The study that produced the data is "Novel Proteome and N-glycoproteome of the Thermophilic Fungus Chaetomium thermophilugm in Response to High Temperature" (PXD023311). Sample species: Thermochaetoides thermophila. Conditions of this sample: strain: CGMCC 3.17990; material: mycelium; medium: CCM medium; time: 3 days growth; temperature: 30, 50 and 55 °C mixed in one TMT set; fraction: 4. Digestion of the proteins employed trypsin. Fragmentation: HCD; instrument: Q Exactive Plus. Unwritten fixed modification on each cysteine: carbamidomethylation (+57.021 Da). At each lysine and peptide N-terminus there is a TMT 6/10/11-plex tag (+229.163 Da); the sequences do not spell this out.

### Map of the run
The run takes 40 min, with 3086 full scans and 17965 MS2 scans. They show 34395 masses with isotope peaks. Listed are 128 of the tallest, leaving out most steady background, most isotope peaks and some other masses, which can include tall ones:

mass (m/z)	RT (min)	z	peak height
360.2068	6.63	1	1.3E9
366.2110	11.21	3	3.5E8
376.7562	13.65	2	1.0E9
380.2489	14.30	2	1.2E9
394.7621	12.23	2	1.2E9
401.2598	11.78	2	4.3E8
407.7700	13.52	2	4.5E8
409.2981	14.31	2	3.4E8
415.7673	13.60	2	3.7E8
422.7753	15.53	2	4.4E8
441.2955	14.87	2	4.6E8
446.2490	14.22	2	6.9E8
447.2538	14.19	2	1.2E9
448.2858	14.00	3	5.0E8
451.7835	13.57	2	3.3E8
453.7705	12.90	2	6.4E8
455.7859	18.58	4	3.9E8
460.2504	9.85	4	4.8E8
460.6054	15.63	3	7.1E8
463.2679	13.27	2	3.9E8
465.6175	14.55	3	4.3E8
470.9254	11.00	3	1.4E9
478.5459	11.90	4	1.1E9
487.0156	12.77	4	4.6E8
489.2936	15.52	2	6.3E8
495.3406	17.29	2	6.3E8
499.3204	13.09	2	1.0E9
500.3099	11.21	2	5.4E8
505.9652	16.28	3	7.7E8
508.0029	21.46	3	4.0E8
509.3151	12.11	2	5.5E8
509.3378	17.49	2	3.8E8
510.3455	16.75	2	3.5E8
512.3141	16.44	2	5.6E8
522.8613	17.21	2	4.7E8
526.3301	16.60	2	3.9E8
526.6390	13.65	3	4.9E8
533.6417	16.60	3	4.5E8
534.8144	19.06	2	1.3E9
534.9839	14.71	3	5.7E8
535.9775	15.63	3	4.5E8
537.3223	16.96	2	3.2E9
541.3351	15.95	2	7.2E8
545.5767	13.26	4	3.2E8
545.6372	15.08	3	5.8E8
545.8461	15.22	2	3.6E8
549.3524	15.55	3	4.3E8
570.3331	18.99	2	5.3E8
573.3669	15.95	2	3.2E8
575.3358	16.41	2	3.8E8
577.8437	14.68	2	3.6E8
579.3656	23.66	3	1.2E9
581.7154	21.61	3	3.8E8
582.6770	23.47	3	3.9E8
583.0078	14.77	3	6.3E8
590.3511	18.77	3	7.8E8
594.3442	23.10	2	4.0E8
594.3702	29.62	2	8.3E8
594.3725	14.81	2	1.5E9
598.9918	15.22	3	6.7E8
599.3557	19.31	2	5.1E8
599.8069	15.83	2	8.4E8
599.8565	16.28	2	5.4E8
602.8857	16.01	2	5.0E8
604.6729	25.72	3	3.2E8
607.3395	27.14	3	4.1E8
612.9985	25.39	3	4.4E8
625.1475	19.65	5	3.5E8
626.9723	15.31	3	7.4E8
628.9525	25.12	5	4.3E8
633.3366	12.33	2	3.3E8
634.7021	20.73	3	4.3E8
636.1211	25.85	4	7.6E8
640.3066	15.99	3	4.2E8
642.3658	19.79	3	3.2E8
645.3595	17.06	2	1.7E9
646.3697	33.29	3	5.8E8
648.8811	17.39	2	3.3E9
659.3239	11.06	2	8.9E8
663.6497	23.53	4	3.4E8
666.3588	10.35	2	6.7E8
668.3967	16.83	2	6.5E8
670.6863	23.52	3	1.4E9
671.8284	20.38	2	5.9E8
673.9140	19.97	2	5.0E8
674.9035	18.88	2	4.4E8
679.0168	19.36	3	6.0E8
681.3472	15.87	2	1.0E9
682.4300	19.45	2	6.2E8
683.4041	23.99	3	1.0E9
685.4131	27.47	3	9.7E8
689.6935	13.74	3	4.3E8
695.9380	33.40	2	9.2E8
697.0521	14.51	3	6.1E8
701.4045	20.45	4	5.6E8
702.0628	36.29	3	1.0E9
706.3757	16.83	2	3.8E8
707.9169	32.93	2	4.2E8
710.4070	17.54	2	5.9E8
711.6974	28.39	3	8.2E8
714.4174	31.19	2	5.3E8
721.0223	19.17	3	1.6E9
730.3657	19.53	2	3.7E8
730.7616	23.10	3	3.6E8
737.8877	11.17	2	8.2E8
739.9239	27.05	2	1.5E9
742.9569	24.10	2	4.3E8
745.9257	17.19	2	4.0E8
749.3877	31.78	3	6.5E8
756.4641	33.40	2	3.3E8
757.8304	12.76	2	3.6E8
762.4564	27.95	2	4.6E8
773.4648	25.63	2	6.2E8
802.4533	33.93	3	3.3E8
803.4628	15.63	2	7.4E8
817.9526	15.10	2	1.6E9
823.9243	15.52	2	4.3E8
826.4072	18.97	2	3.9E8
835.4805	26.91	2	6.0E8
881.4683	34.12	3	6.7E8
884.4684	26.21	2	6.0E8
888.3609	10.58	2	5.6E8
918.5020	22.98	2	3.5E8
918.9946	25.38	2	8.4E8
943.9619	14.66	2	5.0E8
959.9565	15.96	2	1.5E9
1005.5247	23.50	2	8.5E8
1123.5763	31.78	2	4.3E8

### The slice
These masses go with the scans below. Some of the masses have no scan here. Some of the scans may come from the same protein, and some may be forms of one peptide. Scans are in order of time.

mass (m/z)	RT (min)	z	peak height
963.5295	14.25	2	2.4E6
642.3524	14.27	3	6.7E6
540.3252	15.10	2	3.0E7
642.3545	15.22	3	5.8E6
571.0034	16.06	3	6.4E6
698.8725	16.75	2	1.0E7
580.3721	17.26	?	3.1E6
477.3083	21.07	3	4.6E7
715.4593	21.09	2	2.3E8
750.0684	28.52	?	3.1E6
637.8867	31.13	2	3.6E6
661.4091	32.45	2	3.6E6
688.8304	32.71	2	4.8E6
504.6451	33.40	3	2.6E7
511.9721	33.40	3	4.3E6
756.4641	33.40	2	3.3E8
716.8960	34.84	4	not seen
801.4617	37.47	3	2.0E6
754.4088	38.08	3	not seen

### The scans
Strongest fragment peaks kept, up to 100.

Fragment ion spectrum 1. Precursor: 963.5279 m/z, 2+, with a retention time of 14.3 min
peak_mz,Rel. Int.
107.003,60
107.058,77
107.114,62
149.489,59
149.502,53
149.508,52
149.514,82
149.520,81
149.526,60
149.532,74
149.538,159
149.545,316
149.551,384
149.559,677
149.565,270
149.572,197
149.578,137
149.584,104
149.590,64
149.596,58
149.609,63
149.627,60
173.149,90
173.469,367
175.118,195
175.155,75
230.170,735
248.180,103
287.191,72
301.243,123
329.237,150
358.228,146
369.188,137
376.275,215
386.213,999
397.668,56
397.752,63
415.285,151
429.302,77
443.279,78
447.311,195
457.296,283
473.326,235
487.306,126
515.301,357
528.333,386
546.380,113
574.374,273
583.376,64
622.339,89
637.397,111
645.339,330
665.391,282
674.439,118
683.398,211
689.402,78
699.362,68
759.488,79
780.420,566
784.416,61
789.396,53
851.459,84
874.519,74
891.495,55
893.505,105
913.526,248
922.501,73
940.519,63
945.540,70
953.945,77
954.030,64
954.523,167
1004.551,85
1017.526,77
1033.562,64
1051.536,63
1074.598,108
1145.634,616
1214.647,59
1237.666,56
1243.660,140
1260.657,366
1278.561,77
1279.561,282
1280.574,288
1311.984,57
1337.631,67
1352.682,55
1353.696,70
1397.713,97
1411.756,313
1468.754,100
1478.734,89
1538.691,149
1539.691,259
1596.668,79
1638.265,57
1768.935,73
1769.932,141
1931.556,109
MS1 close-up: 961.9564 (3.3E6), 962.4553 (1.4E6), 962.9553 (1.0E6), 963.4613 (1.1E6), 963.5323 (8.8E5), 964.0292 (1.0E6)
Sequences that fit:
- GAVAHN(deam)AAEAEQVAK picked at isotope +1 - 90%
From: Succinate--CoA ligase [ADP-forming] subunit beta, mitochondrial (CTHT_0005390, G0RY46, Chaetomium thermophilum)
Fragment matches: 230.170 is tag ion, 1145.634 is y9, 780.420 is b6, 528.333 is b4, 1260.657 is y10, 457.296 is b3, 665.391 is b5, 376.275 is y1, 447.311 is y2, 954.523 is precursor-18^2+ isotope, 358.228 is b2, 674.439 is y4, 546.380 is y3, 637.397 is a5, 1074.598 is y8, 1468.754 is y12, 1397.713 is y11, 1478.734 is b13, 851.459 is b7, 429.302 is a3, 874.519 is y6, 922.501 is b8, 287.191 is b1, 699.362 is y11^2+, 954.030 is precursor-18^2+, 1051.536 is b9, 784.416 is y13^2+

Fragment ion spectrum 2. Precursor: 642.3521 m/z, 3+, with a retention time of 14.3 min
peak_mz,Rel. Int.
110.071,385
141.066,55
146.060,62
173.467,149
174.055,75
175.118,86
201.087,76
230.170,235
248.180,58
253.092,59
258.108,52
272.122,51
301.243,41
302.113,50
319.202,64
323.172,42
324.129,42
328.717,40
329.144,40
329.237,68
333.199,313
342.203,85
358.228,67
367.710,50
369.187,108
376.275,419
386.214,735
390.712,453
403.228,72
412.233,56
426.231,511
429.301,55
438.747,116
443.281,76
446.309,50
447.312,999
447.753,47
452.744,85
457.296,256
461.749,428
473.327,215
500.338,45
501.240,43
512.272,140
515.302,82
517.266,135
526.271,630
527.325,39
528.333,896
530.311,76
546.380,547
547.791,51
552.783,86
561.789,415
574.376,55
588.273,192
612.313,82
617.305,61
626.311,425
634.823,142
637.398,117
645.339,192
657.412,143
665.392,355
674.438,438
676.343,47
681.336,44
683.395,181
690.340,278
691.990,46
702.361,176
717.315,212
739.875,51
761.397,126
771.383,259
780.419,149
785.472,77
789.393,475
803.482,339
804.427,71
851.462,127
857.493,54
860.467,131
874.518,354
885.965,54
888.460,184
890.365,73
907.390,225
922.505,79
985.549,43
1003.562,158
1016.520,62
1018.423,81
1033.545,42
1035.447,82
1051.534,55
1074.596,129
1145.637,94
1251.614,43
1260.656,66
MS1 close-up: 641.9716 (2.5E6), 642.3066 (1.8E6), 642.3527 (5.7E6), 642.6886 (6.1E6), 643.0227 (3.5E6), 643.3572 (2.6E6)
Sequences that fit:
- GAVAHN(deam)AAEAEQVAK - 99%
From: Succinate--CoA ligase [ADP-forming] subunit beta, mitochondrial (CTHT_0005390, G0RY46, Chaetomium thermophilum)
Fragment matches: 447.312 is y2, 528.333 is b4, 526.271 is b9^2+, 546.380 is y3, 426.231 is b7^2+, 390.712 is b6^2+, 674.438 is y4, 461.749 is b8^2+, 626.311 is b11^2+, 376.275 is y1, 561.789 is b10^2+, 110.071 is H immonium, 665.392 is b5, 874.518 is y6, 803.482 is y5, 333.199 is b5^2+, 690.340 is b12^2+, 457.296 is b3, 230.170 is tag ion, 1003.562 is y7, 780.419 is b6, 657.412 is y4-17, 517.266 is b9-18^2+, 1074.596 is y8, 851.462 is b7, 637.398 is a5, 1145.637 is y9, 552.783 is b10-18^2+, 452.744 is b8-18^2+, 785.472 is y5-18, 201.087 is internal AE, 358.228 is b2, 1260.656 is y10, 617.305 is b11-18^2+, 253.092 is internal HN(deam), 429.301 is a3, 1051.534 is b9, 857.493 is y6-17, 258.108 is internal EQ, 739.875 is b13^2+, 272.122 is internal AAE, 500.338 is a4, 681.336 is b12-18^2+, 1251.614 is b11, 985.549 is y7-18, 324.129 is internal AHN(deam), 329.144 is internal AEQ

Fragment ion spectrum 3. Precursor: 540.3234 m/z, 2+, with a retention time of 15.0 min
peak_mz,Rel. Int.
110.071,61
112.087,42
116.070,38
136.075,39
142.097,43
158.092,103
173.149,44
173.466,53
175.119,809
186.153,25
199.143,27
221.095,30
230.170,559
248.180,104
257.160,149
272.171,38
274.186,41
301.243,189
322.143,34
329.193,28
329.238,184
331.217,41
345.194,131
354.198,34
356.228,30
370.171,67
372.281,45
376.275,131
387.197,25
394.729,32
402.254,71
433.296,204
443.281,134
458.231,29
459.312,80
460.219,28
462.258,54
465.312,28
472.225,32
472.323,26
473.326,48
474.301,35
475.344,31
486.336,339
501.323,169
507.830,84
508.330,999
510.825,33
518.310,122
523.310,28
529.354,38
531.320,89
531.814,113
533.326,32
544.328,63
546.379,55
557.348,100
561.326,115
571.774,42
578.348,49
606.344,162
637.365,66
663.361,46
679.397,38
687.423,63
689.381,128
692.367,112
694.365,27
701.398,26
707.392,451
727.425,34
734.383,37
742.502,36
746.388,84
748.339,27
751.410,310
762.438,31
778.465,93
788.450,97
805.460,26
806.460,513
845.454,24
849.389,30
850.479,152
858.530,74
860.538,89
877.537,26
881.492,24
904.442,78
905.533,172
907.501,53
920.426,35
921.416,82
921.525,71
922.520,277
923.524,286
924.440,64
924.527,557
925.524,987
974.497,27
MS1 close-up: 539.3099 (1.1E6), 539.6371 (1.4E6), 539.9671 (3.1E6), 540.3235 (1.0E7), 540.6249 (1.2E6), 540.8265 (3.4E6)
Sequences that fit:
- VNYTVVR - 99%
From: Uncharacterized protein (CTHT_0052720, G0SDR5, Chaetomium thermophilum)
Fragment matches: 175.119 is y1, 230.170 is tag ion, 806.460 is b5, 707.392 is b4, 751.410 is y6, 301.243 is a1, 329.238 is b1, 905.533 is b6, 606.344 is b3, 257.160 is y2-17, 443.281 is b2, 689.381 is b4-18, 531.814 is precursor-17^2+, 158.092 is y1-17, 788.450 is b5-18, 778.465 is a5, 531.320 is precursor-18^2+, 637.365 is y5, 578.348 is a3, 112.087 is R-17 immonium, 274.186 is y2, 136.075 is Y immonium, 679.397 is a4, 734.383 is y6-17, 474.301 is y4, 356.228 is y3-17, 877.537 is a6
Probable co-eluting peptide: TMVMPDR [z=2] - 387.197 is y3, 462.258 is b2, 561.326 is b3, 692.367 is b4, 904.442 is b6

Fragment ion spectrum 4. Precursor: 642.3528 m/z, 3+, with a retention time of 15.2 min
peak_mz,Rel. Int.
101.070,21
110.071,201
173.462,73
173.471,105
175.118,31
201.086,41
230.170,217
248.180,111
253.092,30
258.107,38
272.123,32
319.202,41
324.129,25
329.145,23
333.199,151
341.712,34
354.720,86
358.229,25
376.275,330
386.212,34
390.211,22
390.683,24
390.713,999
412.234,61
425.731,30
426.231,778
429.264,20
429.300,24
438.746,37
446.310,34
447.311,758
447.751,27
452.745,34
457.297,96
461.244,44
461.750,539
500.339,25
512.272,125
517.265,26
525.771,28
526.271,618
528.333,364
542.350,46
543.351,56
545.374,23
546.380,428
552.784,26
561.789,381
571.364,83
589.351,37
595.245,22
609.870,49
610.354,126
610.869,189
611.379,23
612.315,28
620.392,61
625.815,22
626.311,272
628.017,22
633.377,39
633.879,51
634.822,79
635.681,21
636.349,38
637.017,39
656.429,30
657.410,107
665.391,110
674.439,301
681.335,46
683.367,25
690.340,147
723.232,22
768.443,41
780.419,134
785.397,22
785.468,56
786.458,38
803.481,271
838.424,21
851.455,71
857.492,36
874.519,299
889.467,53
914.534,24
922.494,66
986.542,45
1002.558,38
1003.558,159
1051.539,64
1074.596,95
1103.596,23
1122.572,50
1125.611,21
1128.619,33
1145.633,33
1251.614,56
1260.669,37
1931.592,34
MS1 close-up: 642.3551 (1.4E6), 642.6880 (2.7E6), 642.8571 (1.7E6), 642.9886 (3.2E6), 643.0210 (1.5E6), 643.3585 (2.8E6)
The same precursor as scan 2. The peaks in common include scan 2's y3, y4, y5, y6, y7, y8, y9 and y10.
Sequences that fit:
- GAVAHN(deam)AAEAEQVAK - 99%
From: Succinate--CoA ligase [ADP-forming] subunit beta, mitochondrial (CTHT_0005390, G0RY46, Chaetomium thermophilum)
Fragment matches: 390.713 is b6^2+, 426.231 is b7^2+, 447.311 is y2, 526.271 is b9^2+, 461.750 is b8^2+, 546.380 is y3, 561.789 is b10^2+, 528.333 is b4, 376.275 is y1, 674.439 is y4, 874.519 is y6, 626.311 is b11^2+, 803.481 is y5, 230.170 is tag ion, 110.071 is H immonium, 1003.558 is y7, 333.199 is b5^2+, 690.340 is b12^2+, 780.419 is b6, 665.391 is b5, 657.410 is y4-17, 457.297 is b3, 1074.596 is y8, 851.455 is b7, 922.494 is b8, 1051.539 is b9, 785.468 is y5-18, 1251.614 is b11, 1122.572 is b10, 681.335 is b12-18^2+, 986.542 is y7-17, 201.086 is internal AE, 636.349 is precursor-18^3+, 786.458 is y5-17, 258.107 is internal EQ, 1260.669 is y10, 857.492 is y6-17, 452.745 is b8-18^2+, 1145.633 is y9, 272.123 is internal AAE, 253.092 is internal HN(deam), 656.429 is y4-18, 517.265 is b9-18^2+, 552.784 is b10-18^2+, 500.339 is a4, 358.229 is b2, 324.129 is internal AHN(deam), 429.300 is a3, 329.145 is internal AEQ, 101.070 is Q immonium

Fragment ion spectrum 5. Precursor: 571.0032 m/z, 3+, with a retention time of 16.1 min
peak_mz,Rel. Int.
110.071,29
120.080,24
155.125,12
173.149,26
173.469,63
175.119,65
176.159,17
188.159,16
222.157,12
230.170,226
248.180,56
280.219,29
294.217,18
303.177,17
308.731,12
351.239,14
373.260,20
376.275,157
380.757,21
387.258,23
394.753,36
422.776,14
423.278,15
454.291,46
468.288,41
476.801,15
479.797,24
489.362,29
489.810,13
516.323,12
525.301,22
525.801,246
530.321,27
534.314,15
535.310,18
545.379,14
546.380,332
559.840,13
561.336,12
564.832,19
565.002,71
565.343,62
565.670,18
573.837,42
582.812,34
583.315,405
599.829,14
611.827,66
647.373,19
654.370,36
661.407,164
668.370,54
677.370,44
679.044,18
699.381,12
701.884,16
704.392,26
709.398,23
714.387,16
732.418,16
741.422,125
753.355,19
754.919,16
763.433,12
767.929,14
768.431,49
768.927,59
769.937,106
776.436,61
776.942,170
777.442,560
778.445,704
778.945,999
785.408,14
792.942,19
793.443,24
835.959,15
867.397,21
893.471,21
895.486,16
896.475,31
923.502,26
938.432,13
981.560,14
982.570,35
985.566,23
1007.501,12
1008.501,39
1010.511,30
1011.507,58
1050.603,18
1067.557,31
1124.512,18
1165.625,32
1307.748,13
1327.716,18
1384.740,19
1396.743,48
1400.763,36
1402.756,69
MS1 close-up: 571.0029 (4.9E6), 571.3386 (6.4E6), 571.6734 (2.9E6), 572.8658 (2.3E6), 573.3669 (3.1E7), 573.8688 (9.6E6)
Sequences that fit:
- GKGSFDN(deam)GLK - 99%
From: Succinate--CoA ligase [ADP-forming] subunit beta, mitochondrial (CTHT_0005390, G0RY46, Chaetomium thermophilum)
Fragment matches: 583.315 is b7^2+, 546.380 is y3, 525.801 is b6^2+, 230.170 is tag ion, 661.407 is y4, 376.275 is y1, 565.002 is precursor-18^3+, 611.827 is b8^2+, 776.436 is y5, 668.370 is b9^2+, 468.288 is b5^2+, 394.753 is b4^2+, 1165.625 is b7, 1067.557 is y8, 489.362 is y2, 923.502 is y6, 704.392 is y9-17^2+, 120.080 is F immonium, 1050.603 is b6, 351.239 is b3^2+

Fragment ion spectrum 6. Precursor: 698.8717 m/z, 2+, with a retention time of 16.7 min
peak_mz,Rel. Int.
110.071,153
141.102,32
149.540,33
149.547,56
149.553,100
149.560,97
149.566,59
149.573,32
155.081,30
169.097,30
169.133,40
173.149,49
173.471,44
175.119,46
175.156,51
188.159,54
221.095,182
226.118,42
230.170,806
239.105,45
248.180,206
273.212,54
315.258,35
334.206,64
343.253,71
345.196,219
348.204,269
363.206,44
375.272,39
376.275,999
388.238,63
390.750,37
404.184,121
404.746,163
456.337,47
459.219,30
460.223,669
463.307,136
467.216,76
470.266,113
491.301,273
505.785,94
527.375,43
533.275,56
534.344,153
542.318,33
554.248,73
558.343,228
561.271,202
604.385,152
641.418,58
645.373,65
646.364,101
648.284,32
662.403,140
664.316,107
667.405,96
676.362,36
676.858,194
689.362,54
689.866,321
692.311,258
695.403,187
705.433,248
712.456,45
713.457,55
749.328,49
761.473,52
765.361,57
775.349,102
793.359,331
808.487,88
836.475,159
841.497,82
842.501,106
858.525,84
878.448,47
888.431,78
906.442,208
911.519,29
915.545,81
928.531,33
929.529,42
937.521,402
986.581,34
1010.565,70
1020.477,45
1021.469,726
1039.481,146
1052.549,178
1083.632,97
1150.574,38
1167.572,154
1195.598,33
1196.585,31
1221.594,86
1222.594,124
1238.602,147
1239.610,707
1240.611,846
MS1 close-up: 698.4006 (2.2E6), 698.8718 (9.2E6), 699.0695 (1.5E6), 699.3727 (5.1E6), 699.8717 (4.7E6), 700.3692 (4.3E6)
Sequences that fit:
- DDTMTIDK - 99%
From: WSC domain-containing protein (CTHT_0040230, G0S8T1, Chaetomium thermophilum)
Fragment matches: 376.275 is y1, 230.170 is tag ion, 1021.469 is b7, 460.223 is b2, 937.521 is y6, 793.359 is b5, 689.866 is precursor-18^2+, 491.301 is y2, 692.311 is b4, 705.433 is y4, 345.196 is b1, 906.442 is b6, 561.271 is b3, 1052.549 is y7, 836.475 is y5, 604.385 is y3, 664.316 is a4, 775.349 is b5-18, 888.431 is b6-18, 765.361 is a5, 533.275 is a3, 878.448 is a6

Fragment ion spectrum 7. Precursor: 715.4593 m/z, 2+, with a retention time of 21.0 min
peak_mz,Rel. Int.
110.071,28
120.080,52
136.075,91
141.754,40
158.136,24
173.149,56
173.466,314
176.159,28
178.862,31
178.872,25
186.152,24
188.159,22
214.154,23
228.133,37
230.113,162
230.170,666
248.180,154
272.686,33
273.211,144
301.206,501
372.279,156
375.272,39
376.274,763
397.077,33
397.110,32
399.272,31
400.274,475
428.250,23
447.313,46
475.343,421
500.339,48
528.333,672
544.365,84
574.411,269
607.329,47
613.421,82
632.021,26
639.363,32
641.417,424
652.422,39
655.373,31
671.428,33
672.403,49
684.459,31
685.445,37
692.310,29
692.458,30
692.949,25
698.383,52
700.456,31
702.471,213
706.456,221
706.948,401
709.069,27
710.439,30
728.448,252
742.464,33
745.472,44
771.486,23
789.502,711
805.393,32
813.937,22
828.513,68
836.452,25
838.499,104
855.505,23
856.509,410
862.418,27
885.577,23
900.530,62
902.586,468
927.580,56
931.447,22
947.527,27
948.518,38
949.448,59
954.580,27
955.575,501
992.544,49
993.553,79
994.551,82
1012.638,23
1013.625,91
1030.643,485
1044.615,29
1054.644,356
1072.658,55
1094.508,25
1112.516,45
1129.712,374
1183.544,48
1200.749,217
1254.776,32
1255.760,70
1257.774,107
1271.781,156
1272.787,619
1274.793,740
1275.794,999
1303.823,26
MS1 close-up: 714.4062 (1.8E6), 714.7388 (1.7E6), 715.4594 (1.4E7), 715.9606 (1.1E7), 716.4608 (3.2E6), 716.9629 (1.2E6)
Sequences that fit:
- AVQLSQVVK - 99%
From: Succinate--CoA ligase [ADP-forming] subunit beta, mitochondrial (CTHT_0005390, G0RY46, Chaetomium thermophilum)
Fragment matches: 376.274 is y1, 789.502 is y5, 528.333 is b3, 230.170 is tag ion, 301.206 is b1, 955.575 is b7, 1030.643 is y7, 400.274 is b2, 902.586 is y6, 641.417 is b4, 475.343 is y2, 856.509 is b6, 706.948 is precursor-17^2+, 1129.712 is y8, 1054.644 is b8, 574.411 is y3, 728.448 is b5, 706.456 is precursor-18^2+, 702.471 is y4, 372.279 is a2, 273.211 is a1, 838.499 is b6-18, 1013.625 is y7-17, 613.421 is a4, 828.513 is a6, 927.580 is a7, 500.339 is a3, 228.133 is internal VQ, 685.445 is y4-17, 684.459 is y4-18, 700.456 is a5, 710.439 is b5-18, 771.486 is y5-18, 1012.638 is y7-18, 428.250 is internal VQLS

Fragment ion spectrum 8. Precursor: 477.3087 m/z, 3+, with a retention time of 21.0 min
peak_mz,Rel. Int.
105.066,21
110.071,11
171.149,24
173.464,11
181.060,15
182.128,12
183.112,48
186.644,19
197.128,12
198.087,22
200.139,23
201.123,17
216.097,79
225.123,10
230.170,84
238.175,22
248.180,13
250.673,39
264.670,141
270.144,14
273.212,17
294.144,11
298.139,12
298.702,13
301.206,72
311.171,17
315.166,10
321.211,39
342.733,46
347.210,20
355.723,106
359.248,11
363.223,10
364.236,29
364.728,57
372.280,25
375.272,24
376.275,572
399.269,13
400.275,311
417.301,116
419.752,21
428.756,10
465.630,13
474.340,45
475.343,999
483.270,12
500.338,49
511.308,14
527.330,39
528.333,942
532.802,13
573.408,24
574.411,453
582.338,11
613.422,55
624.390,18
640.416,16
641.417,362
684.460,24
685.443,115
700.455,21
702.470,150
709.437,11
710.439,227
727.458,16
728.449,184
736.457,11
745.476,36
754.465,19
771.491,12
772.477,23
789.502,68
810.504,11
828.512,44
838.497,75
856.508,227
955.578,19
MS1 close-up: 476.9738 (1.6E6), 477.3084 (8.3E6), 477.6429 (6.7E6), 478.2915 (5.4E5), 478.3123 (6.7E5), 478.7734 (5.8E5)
The same neutral mass as scan 7, in a different charge state and at about the same time. Recurring here: that scan's b5, b6, b7, y1, y2, y3, y4 and y5.
Sequences that fit:
- AVQLSQVVK - 99%
From: Succinate--CoA ligase [ADP-forming] subunit beta, mitochondrial (CTHT_0005390, G0RY46, Chaetomium thermophilum)
Fragment matches: 475.343 is y2, 528.333 is b3, 376.275 is y1, 574.411 is y3, 641.417 is b4, 400.275 is b2, 710.439 is b5-18, 856.508 is b6, 728.449 is b5, 702.470 is y4, 685.443 is y4-17, 230.170 is tag ion, 216.097 is internal SQ, 838.497 is b6-18, 301.206 is b1, 789.502 is y5, 613.422 is a4, 500.338 is a3, 183.112 is internal LS-18, 828.512 is a6, 372.280 is a2, 684.460 is y4-18, 772.477 is y5-17, 238.175 is y2^2+, 198.087 is internal SQ-18, 700.455 is a5, 955.578 is b7, 624.390 is b4-17, 201.123 is internal LS, 273.212 is a1, 511.308 is b3-17, 771.491 is y5-18, 359.248 is y1-17, 315.166 is internal SQV

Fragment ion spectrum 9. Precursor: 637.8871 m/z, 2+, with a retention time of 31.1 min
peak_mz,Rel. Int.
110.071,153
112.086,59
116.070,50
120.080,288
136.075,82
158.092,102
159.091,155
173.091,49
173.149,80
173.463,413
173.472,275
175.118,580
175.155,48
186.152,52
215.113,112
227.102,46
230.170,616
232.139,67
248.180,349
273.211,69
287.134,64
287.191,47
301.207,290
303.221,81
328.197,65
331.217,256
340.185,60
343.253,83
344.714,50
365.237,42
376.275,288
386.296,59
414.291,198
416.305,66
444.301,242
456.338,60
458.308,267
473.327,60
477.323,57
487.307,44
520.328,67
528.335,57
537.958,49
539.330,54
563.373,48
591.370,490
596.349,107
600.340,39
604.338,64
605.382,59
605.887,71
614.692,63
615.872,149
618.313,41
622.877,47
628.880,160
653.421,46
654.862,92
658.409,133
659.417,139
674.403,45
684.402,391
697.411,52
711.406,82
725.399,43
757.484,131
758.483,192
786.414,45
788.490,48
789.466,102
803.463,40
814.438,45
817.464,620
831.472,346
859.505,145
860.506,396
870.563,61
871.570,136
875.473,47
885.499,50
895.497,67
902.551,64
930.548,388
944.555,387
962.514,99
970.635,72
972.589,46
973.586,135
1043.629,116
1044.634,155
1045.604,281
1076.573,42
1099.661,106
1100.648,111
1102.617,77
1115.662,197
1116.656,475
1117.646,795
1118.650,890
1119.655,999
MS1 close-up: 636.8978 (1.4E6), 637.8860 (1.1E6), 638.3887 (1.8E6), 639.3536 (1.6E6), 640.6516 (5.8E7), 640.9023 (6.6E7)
Sequences that fit:
- TIFPELLGR - 99%
From: PUM-HD domain-containing protein (CTHT_0010150, G0S0I6, Chaetomium thermophilum)
Fragment matches: 817.464 is b5, 230.170 is tag ion, 175.118 is y1, 591.370 is b3, 684.402 is y6, 930.548 is b6, 944.555 is y8, 831.472 is y7, 120.080 is F immonium, 458.308 is y4, 331.217 is b1, 444.301 is b2, 628.880 is precursor-18^2+, 1043.629 is b7, 215.113 is y2-17, 1100.648 is b8, 158.092 is y1-17, 789.466 is a5, 303.221 is a1, 232.139 is y2, 416.305 is a2, 328.197 is y3-17, 902.551 is a6, 340.185 is internal PEL, 112.086 is R-17 immonium, 563.373 is a3, 814.438 is y7-17

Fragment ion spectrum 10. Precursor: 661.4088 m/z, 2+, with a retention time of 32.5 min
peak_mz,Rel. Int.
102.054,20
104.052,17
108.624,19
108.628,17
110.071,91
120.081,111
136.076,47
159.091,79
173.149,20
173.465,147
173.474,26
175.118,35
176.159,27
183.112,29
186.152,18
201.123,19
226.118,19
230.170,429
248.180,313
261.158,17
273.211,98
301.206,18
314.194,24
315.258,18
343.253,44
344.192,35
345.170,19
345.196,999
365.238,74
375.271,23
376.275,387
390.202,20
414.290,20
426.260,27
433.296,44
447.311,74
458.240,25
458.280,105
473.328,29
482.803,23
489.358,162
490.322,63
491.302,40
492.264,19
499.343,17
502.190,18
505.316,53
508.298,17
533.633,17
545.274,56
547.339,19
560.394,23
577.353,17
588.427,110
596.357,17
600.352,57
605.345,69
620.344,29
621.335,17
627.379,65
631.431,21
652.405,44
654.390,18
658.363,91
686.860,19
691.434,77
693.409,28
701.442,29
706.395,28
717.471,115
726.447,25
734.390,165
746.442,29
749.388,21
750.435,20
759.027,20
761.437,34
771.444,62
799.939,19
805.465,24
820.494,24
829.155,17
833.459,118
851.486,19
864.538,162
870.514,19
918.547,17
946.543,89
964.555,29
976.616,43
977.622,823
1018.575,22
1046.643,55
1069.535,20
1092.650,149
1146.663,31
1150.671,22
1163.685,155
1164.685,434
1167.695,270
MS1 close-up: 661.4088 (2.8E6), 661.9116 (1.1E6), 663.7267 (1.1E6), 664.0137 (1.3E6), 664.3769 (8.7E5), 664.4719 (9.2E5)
Sequences that fit: unassigned

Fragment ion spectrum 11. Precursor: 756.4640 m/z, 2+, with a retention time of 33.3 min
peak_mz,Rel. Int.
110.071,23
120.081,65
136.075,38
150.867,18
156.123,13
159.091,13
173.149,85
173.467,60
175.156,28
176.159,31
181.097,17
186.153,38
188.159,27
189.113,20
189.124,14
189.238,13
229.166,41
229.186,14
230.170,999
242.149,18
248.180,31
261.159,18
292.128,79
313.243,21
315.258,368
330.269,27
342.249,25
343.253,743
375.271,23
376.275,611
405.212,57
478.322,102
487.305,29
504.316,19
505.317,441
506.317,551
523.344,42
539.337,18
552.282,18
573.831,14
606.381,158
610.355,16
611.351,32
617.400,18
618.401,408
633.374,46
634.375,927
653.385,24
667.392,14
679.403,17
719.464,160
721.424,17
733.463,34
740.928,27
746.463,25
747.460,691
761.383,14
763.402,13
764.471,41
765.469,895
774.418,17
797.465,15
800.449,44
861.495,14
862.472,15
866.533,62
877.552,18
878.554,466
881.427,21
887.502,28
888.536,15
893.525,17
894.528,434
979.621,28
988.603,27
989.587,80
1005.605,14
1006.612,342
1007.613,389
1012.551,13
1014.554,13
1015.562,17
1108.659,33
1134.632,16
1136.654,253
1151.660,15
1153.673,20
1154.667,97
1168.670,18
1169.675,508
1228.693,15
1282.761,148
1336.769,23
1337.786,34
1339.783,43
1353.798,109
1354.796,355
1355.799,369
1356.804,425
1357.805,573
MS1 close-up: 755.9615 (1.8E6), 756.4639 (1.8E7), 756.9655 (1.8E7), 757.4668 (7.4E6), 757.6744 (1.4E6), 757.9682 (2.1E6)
Sequences that fit:
- LYQIFLEK - 99%
From: Succinate--CoA ligase [ADP-forming] subunit beta, mitochondrial (CTHT_0005390, G0RY46, Chaetomium thermophilum)
Fragment matches: 230.170 is tag ion, 634.375 is b3, 765.469 is y4, 343.253 is b1, 747.460 is b4, 376.275 is y1, 506.317 is b2, 1169.675 is y7, 878.554 is y5, 505.317 is y2, 894.528 is b5, 618.401 is y3, 1007.613 is b6, 315.258 is a1, 1006.612 is y6, 1136.654 is b7, 719.464 is a4, 606.381 is a3, 478.322 is a2, 292.128 is internal YQ, 120.081 is F immonium, 866.533 is a5, 405.212 is internal YQI, 136.075 is Y immonium, 1108.659 is a7, 487.305 is y2-18, 979.621 is a6, 988.603 is y6-18, 242.149 is internal QI, 552.282 is internal YQIF, 261.159 is internal IF, 1151.660 is y7-18

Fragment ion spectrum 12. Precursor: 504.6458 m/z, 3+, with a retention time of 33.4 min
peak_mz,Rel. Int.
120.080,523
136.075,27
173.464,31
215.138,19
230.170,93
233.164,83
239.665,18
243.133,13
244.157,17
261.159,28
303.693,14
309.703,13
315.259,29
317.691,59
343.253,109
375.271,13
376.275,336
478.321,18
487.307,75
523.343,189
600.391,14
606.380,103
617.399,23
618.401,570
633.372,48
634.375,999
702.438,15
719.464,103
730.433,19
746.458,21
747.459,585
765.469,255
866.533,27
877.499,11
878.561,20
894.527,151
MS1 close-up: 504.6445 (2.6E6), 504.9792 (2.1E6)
The same neutral mass as scan 11, in a different charge state and at about the same time. Recurring here: that scan's b1, b3, b4, b5, y1, y3, y4 and y5.
Sequences that fit:
- LYQIFLEK - 99%
From: Succinate--CoA ligase [ADP-forming] subunit beta, mitochondrial (CTHT_0005390, G0RY46, Chaetomium thermophilum)
Fragment matches: 634.375 is b3, 747.459 is b4, 618.401 is y3, 120.080 is F immonium, 376.275 is y1, 765.469 is y4, 894.527 is b5, 343.253 is b1, 606.380 is a3, 719.464 is a4, 230.170 is tag ion, 233.164 is internal IF-28, 487.307 is y2-18, 315.259 is a1, 261.159 is internal IF, 136.075 is Y immonium, 866.533 is a5, 878.561 is y5, 215.138 is internal LE-28, 730.433 is b4-17, 478.321 is a2, 244.157 is y2-18^2+, 600.391 is y3-18, 243.133 is internal LE, 309.703 is y3^2+, 877.499 is b5-17

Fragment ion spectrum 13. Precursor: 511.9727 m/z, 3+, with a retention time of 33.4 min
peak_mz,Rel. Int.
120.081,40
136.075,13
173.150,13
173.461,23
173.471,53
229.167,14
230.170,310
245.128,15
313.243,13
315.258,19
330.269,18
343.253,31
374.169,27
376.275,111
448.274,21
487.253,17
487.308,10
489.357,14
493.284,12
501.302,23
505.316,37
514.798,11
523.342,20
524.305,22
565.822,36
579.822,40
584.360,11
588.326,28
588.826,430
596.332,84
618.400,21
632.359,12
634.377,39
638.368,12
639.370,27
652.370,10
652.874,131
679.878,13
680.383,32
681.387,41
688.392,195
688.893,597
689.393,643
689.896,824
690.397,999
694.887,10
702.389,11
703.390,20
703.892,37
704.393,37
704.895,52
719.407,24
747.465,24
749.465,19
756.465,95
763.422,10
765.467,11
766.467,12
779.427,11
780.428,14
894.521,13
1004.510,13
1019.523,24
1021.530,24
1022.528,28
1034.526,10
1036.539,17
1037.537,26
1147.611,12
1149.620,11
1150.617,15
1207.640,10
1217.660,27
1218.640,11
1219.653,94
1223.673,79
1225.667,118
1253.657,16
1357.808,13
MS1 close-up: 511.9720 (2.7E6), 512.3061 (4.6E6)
Sequences that fit: unknown

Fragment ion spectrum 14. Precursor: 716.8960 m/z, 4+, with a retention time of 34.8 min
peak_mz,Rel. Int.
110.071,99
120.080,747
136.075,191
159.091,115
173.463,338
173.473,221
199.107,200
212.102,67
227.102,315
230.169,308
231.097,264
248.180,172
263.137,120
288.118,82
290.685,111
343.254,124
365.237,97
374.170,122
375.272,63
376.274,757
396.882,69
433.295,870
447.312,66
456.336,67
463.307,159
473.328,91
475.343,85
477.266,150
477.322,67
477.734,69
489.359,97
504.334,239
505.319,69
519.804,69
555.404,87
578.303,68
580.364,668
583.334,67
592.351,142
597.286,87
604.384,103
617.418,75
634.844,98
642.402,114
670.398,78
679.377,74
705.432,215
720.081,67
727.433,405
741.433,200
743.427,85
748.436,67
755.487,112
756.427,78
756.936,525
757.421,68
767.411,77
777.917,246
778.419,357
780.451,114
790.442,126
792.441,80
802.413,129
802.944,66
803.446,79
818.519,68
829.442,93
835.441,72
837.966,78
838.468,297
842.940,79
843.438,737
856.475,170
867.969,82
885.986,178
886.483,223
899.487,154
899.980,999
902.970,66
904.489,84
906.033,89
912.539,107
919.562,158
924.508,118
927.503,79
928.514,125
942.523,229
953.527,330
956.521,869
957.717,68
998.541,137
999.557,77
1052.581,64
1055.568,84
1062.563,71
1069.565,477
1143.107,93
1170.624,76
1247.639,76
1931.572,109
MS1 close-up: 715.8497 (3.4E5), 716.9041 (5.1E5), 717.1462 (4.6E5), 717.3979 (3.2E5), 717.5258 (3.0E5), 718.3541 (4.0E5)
Sequences that fit:
- LLVQNDEEIRDMIIPEFFGK - 99%
From: PUM-HD domain-containing protein (CTHT_0010150, G0S0I6, Chaetomium thermophilum)
Fragment matches: 899.980 is b13^2+, 433.295 is y2, 956.521 is b14^2+, 376.274 is y1, 120.080 is F immonium, 843.438 is b12^2+, 580.364 is y3, 1069.565 is b16^2+, 727.433 is y4, 778.419 is b11^2+ isotope, 953.527 is y6, 227.102 is internal PE, 230.169 is tag ion, 838.468 is y5-18, 777.917 is b11^2+, 199.107 is internal PE-28, 856.475 is y5, 477.266 is y6^2+, 343.254 is b1, 374.170 is internal PEF, 290.685 is y3^2+, 912.539 is b6, 1143.107 is b17^2+, 555.404 is b3, 1170.624 is b8, 456.336 is b2

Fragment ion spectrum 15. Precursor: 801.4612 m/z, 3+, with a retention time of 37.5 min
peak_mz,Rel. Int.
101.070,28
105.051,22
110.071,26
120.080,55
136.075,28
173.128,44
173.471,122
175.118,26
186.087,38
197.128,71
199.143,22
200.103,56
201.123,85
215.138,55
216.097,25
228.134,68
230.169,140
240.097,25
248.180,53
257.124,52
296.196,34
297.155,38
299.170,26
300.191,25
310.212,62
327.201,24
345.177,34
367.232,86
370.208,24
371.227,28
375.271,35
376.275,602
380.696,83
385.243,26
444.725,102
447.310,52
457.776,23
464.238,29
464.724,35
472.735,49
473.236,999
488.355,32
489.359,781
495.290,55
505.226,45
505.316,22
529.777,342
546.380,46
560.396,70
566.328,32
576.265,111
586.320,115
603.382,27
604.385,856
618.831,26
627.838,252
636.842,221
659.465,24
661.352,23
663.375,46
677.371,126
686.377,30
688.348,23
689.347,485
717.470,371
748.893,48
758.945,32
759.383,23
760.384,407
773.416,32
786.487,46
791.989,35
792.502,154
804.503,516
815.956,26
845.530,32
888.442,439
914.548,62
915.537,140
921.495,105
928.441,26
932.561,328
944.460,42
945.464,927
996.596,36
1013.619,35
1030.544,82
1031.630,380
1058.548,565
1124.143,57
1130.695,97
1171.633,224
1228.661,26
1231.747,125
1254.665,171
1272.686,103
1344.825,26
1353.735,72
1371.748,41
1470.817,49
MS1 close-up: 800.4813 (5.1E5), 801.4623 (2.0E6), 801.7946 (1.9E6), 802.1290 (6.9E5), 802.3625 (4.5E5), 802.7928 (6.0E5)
Sequences that fit:
- CDAIAQGLITVVQSLN(deam)LK - 99%
From: Succinate--CoA ligase [ADP-forming] subunit beta, mitochondrial (CTHT_0005390, G0RY46, Chaetomium thermophilum)
Fragment matches: 945.464 is b7, 604.385 is y3, 489.359 is y2, 376.275 is y1, 1058.548 is b8, 804.503 is y5, 689.347 is b4, 888.442 is b6, 760.384 is b5, 1031.630 is y7, 717.470 is y4, 932.561 is y6, 1171.633 is b9, 1254.665 is b10-18, 915.537 is y6-17, 230.169 is tag ion, 1231.747 is y9, 576.265 is b3, 1272.686 is b10, 1130.695 is y8, 201.123 is internal TV, 1353.735 is b11-18, 197.128 is internal IT-18, 228.134 is internal VQ, 914.548 is y6-18, 200.103 is internal AQ, 215.138 is internal IT, 257.124 is internal AQG, 1470.817 is b12, 786.487 is y5-18, 505.226 is b2, 173.128 is internal TV-28, 1371.748 is b11, 186.087 is internal QG, 1013.619 is y7-18, 101.070 is Q immonium, 299.170 is internal QGL, 1344.825 is y10, 385.243 is internal GLIT, 928.441 is b7-17, 300.191 is internal TVV, 216.097 is internal QS, 370.208 is internal IAQG, 327.201 is internal VVQ, 661.352 is a4, 457.776 is y6-18^2+, 199.143 is internal VV

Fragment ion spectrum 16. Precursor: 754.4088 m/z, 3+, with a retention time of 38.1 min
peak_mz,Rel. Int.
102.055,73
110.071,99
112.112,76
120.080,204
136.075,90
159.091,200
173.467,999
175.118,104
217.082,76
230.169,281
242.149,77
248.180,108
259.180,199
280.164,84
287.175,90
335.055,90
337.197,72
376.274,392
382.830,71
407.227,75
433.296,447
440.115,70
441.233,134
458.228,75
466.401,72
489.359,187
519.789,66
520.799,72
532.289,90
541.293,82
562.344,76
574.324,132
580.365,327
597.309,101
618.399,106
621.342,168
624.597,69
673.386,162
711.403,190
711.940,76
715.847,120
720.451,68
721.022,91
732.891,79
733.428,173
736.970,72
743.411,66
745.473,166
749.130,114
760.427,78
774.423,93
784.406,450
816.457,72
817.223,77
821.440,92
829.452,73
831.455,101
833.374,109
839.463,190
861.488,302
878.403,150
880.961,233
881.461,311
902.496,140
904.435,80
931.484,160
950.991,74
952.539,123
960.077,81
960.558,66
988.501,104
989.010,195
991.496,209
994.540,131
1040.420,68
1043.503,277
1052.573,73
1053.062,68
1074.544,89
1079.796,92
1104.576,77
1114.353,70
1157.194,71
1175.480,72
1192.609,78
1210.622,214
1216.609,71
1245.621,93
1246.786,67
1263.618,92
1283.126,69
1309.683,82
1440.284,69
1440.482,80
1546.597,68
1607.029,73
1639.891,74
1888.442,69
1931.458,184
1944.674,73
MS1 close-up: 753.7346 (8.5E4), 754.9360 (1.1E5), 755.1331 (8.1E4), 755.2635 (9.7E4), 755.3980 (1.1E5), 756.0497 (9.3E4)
Sequences that fit:
- YIDYPLSEVLQMFGK - 90%
From: RNA helicase (CTHT_0009470, G0S0B9, Chaetomium thermophilum)
Fragment matches: 784.406 is b4, 433.296 is y2, 376.274 is y1, 580.365 is y3, 881.461 is b5, 230.169 is tag ion, 1210.622 is b8, 120.080 is F immonium, 711.403 is y4, 839.463 is y5, 621.342 is b3, 994.540 is b6, 952.539 is y6, 136.075 is Y immonium, 1309.683 is b9, 1192.609 is b8-18, 102.055 is E immonium

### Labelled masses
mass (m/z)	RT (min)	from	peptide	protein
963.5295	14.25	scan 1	GAVAHN(deam)AAEAEQVAK picked at isotope +1	Succinate--CoA ligase [ADP-forming] subunit beta, mitochondrial (G0RY46)
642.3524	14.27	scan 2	GAVAHN(deam)AAEAEQVAK	Succinate--CoA ligase [ADP-forming] subunit beta, mitochondrial (G0RY46)
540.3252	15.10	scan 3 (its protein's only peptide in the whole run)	VNYTVVR	Uncharacterized protein (G0SDR5) (rests on one peptide)
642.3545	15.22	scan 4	GAVAHN(deam)AAEAEQVAK	Succinate--CoA ligase [ADP-forming] subunit beta, mitochondrial (G0RY46)
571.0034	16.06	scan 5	GKGSFDN(deam)GLK	Succinate--CoA ligase [ADP-forming] subunit beta, mitochondrial (G0RY46)
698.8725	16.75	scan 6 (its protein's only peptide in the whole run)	DDTMTIDK	WSC domain-containing protein (G0S8T1) (rests on one peptide)
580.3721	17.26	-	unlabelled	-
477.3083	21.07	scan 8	AVQLSQVVK	Succinate--CoA ligase [ADP-forming] subunit beta, mitochondrial (G0RY46)
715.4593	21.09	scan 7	AVQLSQVVK	Succinate--CoA ligase [ADP-forming] subunit beta, mitochondrial (G0RY46)
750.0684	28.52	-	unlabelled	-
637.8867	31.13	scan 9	TIFPELLGR	PUM-HD domain-containing protein (G0S0I6)
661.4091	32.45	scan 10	unlabelled	-
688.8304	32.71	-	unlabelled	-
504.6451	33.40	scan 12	LYQIFLEK	Succinate--CoA ligase [ADP-forming] subunit beta, mitochondrial (G0RY46)
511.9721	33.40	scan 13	unlabelled	-
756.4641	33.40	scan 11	LYQIFLEK	Succinate--CoA ligase [ADP-forming] subunit beta, mitochondrial (G0RY46)
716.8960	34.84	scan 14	LLVQNDEEIRDMIIPEFFGK	PUM-HD domain-containing protein (G0S0I6)
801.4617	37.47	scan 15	CDAIAQGLITVVQSLN(deam)LK	Succinate--CoA ligase [ADP-forming] subunit beta, mitochondrial (G0RY46)
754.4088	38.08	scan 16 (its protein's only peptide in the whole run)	YIDYPLSEVLQMFGK	RNA helicase (G0S0B9) (rests on one peptide)

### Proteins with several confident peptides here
- Scans 1, 2, 4, 5, 7, 8, 11, 12 and 15: 5 peptides of Succinate--CoA ligase [ADP-forming] subunit beta, mitochondrial (CTHT_0005390, G0RY46, Chaetomium thermophilum). These scans cover residues 501-515, 534-543, 670-677, 811-828 and 867-875 of its 890 residues.
- Scans 9 and 14: 2 peptides of PUM-HD domain-containing protein (CTHT_0010150, G0S0I6, Chaetomium thermophilum). These scans cover residues 205-224 and 413-421 of its 697 residues.